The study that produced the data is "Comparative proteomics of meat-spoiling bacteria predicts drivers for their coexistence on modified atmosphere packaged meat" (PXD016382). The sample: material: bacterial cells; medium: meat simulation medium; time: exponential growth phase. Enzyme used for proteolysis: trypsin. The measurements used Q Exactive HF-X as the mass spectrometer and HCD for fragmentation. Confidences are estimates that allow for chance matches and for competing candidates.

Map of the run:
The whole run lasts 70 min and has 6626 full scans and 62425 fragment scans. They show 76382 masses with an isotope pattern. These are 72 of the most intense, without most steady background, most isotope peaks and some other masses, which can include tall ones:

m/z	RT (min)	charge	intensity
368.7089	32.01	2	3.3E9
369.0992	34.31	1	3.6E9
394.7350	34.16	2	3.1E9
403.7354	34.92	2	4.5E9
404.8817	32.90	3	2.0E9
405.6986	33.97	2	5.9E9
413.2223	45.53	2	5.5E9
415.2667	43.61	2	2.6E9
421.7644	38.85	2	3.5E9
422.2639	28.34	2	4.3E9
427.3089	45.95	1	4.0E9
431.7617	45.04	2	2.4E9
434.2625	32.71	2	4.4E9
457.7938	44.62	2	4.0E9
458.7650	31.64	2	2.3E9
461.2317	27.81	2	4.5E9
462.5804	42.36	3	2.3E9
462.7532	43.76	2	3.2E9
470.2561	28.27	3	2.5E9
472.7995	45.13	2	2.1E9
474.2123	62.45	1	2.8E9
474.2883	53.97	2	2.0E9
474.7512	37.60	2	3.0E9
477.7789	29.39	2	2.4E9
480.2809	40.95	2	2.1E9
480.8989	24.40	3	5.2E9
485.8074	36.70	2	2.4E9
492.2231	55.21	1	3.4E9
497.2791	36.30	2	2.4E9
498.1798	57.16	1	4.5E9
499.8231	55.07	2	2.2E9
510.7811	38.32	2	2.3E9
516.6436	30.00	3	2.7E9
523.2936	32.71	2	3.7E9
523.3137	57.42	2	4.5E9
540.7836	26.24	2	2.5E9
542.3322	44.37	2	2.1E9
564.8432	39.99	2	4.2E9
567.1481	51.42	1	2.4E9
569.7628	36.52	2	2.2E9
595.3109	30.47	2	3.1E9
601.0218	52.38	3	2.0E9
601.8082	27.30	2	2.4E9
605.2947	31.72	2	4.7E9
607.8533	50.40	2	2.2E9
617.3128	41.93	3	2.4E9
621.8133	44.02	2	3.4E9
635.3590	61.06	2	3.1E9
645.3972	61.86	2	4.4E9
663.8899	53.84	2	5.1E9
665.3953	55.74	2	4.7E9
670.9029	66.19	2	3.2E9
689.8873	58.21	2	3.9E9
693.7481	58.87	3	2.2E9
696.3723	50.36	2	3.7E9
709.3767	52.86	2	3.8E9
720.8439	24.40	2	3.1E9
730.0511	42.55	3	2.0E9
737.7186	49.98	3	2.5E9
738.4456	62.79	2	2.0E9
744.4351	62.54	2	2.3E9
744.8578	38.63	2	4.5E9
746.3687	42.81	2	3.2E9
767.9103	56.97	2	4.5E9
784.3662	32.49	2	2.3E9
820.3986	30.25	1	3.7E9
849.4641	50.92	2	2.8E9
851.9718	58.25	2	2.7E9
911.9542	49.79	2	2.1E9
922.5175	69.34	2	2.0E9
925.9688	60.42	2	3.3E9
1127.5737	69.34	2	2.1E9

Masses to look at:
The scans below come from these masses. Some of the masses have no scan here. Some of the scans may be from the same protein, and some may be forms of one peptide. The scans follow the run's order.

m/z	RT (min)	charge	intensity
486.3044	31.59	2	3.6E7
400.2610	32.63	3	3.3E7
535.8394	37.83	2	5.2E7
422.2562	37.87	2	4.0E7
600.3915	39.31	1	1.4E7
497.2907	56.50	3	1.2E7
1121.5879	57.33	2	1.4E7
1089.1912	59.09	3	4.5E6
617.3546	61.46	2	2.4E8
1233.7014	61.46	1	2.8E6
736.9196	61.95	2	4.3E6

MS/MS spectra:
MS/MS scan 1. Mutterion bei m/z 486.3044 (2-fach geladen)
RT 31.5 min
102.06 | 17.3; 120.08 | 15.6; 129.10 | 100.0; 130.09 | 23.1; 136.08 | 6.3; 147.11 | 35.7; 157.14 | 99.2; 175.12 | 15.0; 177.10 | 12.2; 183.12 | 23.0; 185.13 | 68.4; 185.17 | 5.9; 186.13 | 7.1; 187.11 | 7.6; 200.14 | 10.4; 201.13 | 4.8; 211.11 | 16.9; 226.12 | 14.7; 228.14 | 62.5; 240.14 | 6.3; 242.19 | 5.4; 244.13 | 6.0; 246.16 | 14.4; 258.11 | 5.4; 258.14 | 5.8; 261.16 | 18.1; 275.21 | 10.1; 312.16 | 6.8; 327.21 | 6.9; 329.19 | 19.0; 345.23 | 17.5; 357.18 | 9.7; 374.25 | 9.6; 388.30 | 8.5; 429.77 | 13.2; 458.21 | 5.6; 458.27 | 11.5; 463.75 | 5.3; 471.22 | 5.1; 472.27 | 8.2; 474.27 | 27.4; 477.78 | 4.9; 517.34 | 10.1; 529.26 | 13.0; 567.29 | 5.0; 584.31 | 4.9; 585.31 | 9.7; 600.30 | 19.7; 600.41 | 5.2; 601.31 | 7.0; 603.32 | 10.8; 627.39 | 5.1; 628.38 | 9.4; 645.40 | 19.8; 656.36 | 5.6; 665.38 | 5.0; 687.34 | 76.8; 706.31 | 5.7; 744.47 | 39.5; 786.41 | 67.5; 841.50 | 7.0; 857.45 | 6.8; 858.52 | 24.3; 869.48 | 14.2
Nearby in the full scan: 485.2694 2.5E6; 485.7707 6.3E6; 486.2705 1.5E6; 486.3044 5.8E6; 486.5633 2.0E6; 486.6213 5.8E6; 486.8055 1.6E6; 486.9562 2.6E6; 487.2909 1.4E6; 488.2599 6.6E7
Fragment matches:
- 147.11: y1
- 275.21: y2
- 388.30: y3
- 517.34: y4
- 645.40: y5
- 744.47: y6
- 858.52: y7
- 228.14: b2
- 327.21: b3
- 129.10: y1-H2O
- 130.09: y1-NH3
- 627.39: y5-H2O
- 628.38: y5-NH3
- 841.50: y7-NH3
- 211.11: b2-NH3
- 200.14: a2
- 102.06: immonium E
Proposed peptide: LNVQELKK, 0.99

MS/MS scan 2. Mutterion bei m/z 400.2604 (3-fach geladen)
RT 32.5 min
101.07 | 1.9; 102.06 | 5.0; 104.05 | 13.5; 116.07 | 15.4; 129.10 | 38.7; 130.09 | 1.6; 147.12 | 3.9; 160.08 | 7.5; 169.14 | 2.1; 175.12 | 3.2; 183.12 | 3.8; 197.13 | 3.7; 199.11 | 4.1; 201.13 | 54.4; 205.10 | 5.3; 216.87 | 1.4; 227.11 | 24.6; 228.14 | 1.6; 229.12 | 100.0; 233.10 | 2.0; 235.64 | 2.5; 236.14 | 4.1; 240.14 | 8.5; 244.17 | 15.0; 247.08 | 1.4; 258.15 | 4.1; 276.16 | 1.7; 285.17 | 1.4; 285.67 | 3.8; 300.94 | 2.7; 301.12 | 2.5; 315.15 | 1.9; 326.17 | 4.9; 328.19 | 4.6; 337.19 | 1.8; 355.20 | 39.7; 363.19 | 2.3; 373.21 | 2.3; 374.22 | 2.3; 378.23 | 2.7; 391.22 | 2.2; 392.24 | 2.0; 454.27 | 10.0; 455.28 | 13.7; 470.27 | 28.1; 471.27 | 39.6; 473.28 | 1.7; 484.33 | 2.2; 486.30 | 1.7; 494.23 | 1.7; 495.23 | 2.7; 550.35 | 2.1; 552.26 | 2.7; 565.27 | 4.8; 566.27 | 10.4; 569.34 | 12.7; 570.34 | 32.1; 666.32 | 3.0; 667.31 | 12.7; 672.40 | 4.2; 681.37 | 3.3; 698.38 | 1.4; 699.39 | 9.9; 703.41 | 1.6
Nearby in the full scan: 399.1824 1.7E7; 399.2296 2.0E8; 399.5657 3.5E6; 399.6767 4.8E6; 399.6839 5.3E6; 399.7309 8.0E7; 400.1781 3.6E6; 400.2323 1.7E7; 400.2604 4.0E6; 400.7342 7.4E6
Fragment matches: nothing assigned
Proposed peptide: unassigned

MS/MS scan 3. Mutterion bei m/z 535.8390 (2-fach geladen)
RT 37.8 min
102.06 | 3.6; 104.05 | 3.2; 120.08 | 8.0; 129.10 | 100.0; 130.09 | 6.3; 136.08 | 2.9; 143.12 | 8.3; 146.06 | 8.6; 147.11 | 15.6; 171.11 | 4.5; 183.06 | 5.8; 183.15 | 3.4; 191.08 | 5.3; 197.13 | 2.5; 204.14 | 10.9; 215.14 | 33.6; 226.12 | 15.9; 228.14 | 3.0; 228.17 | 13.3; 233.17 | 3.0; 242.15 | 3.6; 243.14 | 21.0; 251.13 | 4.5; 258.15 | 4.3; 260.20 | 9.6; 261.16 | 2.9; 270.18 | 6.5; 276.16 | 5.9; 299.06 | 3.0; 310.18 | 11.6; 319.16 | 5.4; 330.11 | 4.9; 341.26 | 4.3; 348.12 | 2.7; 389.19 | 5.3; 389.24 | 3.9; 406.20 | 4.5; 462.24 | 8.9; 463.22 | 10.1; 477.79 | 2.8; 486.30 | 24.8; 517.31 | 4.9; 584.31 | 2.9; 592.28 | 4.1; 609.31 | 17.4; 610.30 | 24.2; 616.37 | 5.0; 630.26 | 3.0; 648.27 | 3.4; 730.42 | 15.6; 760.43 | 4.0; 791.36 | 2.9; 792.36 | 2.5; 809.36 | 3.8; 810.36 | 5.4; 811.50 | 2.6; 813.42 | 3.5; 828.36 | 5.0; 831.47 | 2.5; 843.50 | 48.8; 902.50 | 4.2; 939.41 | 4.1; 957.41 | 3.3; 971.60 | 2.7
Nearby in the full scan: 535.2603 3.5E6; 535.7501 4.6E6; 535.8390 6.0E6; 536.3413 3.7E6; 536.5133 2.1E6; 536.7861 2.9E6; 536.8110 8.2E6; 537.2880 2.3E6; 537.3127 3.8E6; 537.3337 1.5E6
Fragment matches:
- 147.11: y1
- 260.20: y2
- 389.24: y3
- 517.31: y4
- 616.37: y5
- 730.42: y6
- 843.50: y7
- 971.60: y8
- 486.30: y8++
- 228.17: b2
- 341.26: b3
- 129.10: y1-H2O
- 130.09: y1-NH3
- 477.79: y8-NH3++
- 102.06: immonium E
Proposed peptide: VKLNVQELK, 0.99
Further peaks fit a co-eluting peptide: GIAASDGVAIAK/2 at m/z 536.81, with b2 171.11, b3 242.15, y8 760.43, y9 831.47, y10 902.50

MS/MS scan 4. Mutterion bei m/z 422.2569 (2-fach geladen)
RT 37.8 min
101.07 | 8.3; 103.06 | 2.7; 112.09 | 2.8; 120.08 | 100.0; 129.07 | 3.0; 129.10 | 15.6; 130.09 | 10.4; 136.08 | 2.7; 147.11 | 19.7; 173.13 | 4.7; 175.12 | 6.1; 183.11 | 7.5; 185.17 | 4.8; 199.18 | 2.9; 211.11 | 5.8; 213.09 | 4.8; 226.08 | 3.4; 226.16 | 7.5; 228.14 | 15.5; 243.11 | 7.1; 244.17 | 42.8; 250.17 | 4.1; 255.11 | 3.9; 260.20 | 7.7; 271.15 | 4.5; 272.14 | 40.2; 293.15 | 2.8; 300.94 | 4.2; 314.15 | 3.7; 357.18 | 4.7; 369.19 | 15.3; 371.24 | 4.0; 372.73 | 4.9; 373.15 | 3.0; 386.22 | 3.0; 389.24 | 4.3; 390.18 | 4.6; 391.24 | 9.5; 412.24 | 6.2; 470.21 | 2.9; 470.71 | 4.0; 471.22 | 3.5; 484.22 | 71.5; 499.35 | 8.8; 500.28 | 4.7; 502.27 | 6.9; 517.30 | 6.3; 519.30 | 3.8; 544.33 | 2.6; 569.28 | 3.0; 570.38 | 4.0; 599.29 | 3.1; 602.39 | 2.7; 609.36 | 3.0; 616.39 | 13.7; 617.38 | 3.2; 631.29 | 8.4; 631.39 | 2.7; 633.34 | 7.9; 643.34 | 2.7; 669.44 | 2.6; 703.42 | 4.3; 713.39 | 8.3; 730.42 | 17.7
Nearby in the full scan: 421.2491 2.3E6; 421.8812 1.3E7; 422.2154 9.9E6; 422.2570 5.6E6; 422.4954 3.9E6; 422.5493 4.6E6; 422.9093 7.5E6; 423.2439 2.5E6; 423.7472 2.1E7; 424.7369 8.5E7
Relative to scan 1, this peptide measures about 128.10 Da lighter. Shared peaks include that scan's b2 and y1. Moved by the same mass: that scan's y3 to 260.20 (y2 here), y4 to 389.24 (y3 here), y5 to 517.30 (y4 here), y7 to 730.42 (y6 here).
Fragment matches:
- 147.11: y1
- 260.20: y2
- 389.24: y3
- 517.30: y4
- 730.42: y6
- 228.14: b2
- 129.10: y1-H2O
- 130.09: y1-NH3
- 500.28: y4-NH3
- 713.39: y6-NH3
- 211.11: b2-NH3
- 101.07: immonium Q
Proposed peptide: LNVQELK, 0.99
Further peaks fit a co-eluting peptide: RDPDFNQFPK/3 at m/z 421.88, with y2 244.17, b2 272.14, b3 369.19, y3 391.24, b4 484.22, y4 519.30, b5 631.29, y5 633.34

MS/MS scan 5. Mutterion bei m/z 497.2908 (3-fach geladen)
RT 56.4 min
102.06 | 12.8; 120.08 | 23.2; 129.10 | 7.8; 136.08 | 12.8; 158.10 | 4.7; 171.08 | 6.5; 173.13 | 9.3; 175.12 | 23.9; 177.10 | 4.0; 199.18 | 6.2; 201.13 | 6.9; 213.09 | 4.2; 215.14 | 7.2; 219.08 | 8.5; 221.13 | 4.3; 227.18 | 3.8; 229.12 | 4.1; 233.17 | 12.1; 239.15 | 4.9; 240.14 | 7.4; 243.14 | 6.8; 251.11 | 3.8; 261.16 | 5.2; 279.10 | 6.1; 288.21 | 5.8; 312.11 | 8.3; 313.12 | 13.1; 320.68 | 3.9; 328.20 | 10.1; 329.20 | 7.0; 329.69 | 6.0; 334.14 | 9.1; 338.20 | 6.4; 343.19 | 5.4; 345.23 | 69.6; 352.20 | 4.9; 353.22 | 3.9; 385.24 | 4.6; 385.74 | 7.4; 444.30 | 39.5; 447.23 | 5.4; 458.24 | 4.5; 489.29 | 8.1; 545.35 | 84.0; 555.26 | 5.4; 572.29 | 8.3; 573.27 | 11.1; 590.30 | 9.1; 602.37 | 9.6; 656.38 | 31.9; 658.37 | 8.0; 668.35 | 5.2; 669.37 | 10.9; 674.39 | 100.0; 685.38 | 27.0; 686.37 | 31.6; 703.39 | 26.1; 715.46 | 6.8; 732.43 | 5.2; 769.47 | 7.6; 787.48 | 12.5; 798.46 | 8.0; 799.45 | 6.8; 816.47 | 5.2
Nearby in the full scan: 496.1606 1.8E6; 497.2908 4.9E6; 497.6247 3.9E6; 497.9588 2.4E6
Fragment matches:
- 175.12: y1
- 288.21: y2
- 345.23: y3
- 444.30: y4
- 545.35: y5
- 674.39: y6
- 787.48: y7
- 328.20: b3
- 590.30: b5
- 703.39: b6
- 352.20: b6++
- 816.47: b7
- 158.10: y1-NH3
- 656.38: y6-H2O
- 769.47: y7-H2O
- 385.24: y7-H2O++
- 239.15: b2-H2O
- 240.14: b2-NH3
- 458.24: b4-NH3
- 572.29: b5-H2O
- 573.27: b5-NH3
- 685.38: b6-H2O
- 686.37: b6-NH3
- 343.19: b6-H2O++
- 798.46: b7-H2O
- 799.45: b7-NH3
- 173.13: internal-TV-CO
- 199.18: internal-LL-CO
- 201.13: internal-TV
- 215.14: internal-LE-CO
- 227.18: internal-LL
- 229.12: internal-DL
- 243.14: internal-LE
- 334.14: internal-AFD
- 447.23: internal-AFDL
- 102.06: immonium E
- 120.08: immonium F
Proposed peptide: QKAFDLLETVGLR, 0.99

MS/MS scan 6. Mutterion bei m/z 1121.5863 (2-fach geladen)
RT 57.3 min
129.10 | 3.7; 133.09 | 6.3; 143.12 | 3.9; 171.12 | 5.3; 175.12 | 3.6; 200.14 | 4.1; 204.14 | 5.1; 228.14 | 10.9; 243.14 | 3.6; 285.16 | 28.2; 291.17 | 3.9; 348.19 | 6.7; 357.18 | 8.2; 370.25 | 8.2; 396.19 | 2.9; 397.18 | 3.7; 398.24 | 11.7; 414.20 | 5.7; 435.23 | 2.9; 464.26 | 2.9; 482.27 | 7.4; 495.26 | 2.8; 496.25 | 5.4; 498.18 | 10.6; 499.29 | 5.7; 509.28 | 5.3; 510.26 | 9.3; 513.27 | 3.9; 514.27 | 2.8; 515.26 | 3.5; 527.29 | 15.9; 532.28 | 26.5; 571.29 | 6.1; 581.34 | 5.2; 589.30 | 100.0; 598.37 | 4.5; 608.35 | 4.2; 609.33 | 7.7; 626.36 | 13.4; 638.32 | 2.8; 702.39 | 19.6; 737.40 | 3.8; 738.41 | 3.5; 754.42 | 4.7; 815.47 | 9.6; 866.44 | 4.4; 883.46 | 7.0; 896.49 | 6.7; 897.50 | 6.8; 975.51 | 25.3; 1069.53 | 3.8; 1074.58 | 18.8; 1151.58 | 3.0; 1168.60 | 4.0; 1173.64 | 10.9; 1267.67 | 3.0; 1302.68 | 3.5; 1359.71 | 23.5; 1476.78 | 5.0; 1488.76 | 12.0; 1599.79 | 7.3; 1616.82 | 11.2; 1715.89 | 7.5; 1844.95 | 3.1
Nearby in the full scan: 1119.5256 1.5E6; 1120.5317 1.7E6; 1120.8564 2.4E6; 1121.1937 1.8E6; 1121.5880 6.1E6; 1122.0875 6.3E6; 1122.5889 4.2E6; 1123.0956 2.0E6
Fragment matches:
- 204.14: y2
- 291.17: y3
- 348.19: y4
- 435.23: y5
- 532.28: y6
- 589.30: y7
- 702.39: y8
- 815.47: y9
- 975.51: y10
- 1074.58: y11
- 1173.64: y12
- 1302.68: y13
- 1359.71: y14
- 1488.76: y15
- 1616.82: y16
- 1715.89: y17
- 1844.95: y18
- 171.12: b2
- 285.16: b3
- 398.24: b4
- 527.29: b5
- 626.36: b6
- 754.42: b7
- 883.46: b8
- 1069.53: b10
- 1168.60: b11
- 1267.67: b12
- 129.10: y1-H2O
- 514.27: y6-H2O
- 571.29: y7-H2O
- 1599.79: y16-NH3
- 509.28: b5-H2O
- 510.26: b5-NH3
- 608.35: b6-H2O
- 609.33: b6-NH3
- 737.40: b7-NH3
- 866.44: b8-NH3
- 1151.58: b11-NH3
- 143.12: a2
- 370.25: a4
- 499.29: a5
- 598.37: a6
- 200.14: internal-LN-CO
- 228.14: internal-LN
- 243.14: internal-LE
- 357.18: internal-NLE
- 414.20: internal-VQEG
Proposed peptide: GLNLEVQEGEVVC[+57.0215]LIGPSGSGK, 0.99

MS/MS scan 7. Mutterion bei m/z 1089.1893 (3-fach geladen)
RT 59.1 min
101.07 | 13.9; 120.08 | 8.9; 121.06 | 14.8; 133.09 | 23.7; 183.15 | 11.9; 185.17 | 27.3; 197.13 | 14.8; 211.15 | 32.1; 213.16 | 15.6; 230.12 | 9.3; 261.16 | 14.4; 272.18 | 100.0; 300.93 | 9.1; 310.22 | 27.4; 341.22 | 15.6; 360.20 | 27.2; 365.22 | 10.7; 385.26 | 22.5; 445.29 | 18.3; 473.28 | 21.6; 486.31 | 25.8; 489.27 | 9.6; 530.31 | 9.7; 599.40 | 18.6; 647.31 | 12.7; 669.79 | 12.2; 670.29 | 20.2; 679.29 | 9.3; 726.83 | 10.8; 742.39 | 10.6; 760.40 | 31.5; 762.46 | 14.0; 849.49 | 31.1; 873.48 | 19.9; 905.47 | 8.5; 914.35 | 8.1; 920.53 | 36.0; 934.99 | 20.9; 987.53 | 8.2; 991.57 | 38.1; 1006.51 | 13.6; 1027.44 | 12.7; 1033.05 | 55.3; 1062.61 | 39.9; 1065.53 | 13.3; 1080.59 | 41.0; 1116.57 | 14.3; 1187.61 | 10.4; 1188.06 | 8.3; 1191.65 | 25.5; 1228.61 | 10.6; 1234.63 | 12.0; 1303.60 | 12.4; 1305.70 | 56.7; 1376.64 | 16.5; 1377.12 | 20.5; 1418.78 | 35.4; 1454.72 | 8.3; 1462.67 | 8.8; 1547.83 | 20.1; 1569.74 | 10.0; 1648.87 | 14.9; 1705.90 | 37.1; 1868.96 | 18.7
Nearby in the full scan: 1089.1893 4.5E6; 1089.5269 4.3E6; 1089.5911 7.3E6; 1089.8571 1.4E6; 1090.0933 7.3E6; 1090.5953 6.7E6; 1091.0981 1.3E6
Fragment matches:
- 261.16: y2
- 489.27: y4
- 905.47: y8
- 1006.51: y9
- 1234.63: y11
- 1454.72: y13
- 1569.74: y14
- 914.35: b7
- 1027.44: b8
- 679.29: b12++
- 670.29: b12-H2O++
- 726.83: b13-H2O++
Proposed peptide: C[+57.0215]MNHLEEIN[+0.9840]GGTIIIDGYDLTDTSLDINK, 0.80

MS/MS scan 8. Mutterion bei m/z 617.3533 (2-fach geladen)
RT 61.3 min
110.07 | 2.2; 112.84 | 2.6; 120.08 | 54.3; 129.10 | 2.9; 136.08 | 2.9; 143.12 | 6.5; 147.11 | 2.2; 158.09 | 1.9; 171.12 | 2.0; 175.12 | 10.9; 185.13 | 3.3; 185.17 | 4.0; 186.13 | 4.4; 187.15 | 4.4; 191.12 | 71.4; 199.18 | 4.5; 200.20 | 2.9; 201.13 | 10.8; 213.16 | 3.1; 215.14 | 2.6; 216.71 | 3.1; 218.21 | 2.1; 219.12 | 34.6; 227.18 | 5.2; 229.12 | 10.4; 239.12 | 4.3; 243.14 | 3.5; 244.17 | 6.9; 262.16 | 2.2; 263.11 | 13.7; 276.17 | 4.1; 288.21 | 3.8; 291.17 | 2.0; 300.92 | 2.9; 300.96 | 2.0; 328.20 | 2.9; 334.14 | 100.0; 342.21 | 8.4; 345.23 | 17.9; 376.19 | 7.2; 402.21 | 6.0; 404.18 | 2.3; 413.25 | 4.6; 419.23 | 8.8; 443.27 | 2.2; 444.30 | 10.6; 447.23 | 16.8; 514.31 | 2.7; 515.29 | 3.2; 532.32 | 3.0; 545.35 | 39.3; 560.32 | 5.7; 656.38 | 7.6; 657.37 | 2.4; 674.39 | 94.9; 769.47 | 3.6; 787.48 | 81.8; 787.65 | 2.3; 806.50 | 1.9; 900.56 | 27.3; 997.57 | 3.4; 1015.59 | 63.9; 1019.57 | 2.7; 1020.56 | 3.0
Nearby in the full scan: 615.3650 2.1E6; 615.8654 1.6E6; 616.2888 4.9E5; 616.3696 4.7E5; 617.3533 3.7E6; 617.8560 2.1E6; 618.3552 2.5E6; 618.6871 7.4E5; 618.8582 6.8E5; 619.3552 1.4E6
Relative to scan 5, this peptide measures about 256.16 Da lighter. The peaks in common include that scan's y1, y2, y3, y4, y5, y6 and y7. Shifted by that mass: scan 5's b5 to 334.14 (b3 here), b6 to 447.23 (b4 here), b7 to 560.32 (b5 here).
Fragment matches:
- 175.12: y1
- 288.21: y2
- 345.23: y3
- 444.30: y4
- 545.35: y5
- 674.39: y6
- 787.48: y7
- 900.56: y8
- 1015.59: y9
- 219.12: b2
- 334.14: b3
- 447.23: b4
- 560.32: b5
- 158.09: y1-NH3
- 328.20: y3-NH3
- 656.38: y6-H2O
- 657.37: y6-NH3
- 769.47: y7-H2O
- 997.57: y9-H2O
- 191.12: a2
- 419.23: a4
- 532.32: a5
- 143.12: internal-GL-CO
- 171.12: internal-GL
- 199.18: internal-LL-CO
- 201.13: internal-TV
- 215.14: internal-LE-CO
- 227.18: internal-LL
- 229.12: internal-DL
- 243.14: internal-LE
- 263.11: internal-FD
- 342.21: internal-DLL
- 376.19: internal-FDL
- 120.08: immonium F
Proposed peptide: AFDLLETVGLR, 0.99

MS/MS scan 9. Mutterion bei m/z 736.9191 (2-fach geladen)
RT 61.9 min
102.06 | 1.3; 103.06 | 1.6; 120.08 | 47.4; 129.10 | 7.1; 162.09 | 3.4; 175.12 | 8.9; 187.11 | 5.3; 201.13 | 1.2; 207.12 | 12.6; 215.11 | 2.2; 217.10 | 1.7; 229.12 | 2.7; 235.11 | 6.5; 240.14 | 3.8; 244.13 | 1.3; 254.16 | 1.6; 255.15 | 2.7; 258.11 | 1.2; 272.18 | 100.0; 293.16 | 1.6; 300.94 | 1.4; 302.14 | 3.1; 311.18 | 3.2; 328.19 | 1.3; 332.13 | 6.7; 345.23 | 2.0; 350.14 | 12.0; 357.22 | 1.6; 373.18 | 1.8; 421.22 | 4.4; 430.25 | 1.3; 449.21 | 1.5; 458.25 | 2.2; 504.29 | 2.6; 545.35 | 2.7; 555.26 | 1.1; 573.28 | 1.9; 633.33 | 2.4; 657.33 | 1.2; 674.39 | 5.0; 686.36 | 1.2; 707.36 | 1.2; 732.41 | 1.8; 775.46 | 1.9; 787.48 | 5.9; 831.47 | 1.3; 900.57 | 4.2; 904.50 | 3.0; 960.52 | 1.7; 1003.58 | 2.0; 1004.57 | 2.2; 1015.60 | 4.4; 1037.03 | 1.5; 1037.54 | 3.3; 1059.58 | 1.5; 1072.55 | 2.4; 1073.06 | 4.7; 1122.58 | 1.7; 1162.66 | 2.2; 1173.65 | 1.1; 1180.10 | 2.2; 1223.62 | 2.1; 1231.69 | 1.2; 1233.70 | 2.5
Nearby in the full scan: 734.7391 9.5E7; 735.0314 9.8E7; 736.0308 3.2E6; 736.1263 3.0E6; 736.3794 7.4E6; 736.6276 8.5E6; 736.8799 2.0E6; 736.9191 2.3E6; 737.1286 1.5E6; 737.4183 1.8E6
Against scan 5, the neutral mass is about 17.03 Da lighter. Shared peaks include scan 5's y1, y3, y5, y6 and y7. Shifted by that mass: scan 5's b3 to 311.18, b5 to 573.28, b6 to 686.36.
Fragment matches:
- 175.12: y1
- 345.23: y3
- 545.35: y5
- 674.39: y6
- 787.48: y7
- 900.57: y8
- 1015.60: y9
- 1162.66: y10
- 1233.70: y11
- 240.14: b2
- 311.18: b3
- 458.25: b4
- 573.28: b5
- 686.36: b6
- 293.16: b3-H2O
- 555.26: b5-H2O
- 430.25: a4
- 102.06: immonium E
- 120.08: immonium F
Proposed peptide: [-17.0265]-QKAFDLLETVGLR, 0.99

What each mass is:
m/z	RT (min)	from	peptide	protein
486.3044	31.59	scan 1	LNVQELKK	Amino acid ABC transporter ATP-binding protein (A0AAW9JVS6)
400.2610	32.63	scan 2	unknown	-
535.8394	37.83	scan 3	VKLNVQELK	Amino acid ABC transporter ATP-binding protein (A0AAW9JVS6)
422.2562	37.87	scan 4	LNVQELK	Amino acid ABC transporter ATP-binding protein (A0AAW9JVS6)
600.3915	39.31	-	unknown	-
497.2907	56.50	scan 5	QKAFDLLETVGLR	Amino acid ABC transporter ATP-binding protein (A0AAW9JVS6)
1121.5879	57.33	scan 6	GLNLEVQEGEVVC[+57.0215]LIGPSGSGK	Amino acid ABC transporter ATP-binding protein (A0AAW9JVS6)
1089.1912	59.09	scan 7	C[+57.0215]MNHLEEIN[+0.9840]GGTIIIDGYDLTDTSLDINK (uncertain)	Amino acid ABC transporter ATP-binding protein (A0AAW9JVS6), if the peptide is right
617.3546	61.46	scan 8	AFDLLETVGLR	Amino acid ABC transporter ATP-binding protein (A0AAW9JVS6)
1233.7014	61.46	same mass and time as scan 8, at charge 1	AFDLLETVGLR	Amino acid ABC transporter ATP-binding protein (A0AAW9JVS6)
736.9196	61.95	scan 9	[-17.0265]-QKAFDLLETVGLR	Amino acid ABC transporter ATP-binding protein (A0AAW9JVS6)

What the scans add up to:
- Scans 1, 3, 4, 5, 6, 8 and 9: 6 peptides of Amino acid ABC transporter ATP-binding protein (RAK27_02835, A0AAW9JVS6). These scans cover residues 2-11, 21-42 and 117-129 of its 243 residues. Scan 7 may belong here too.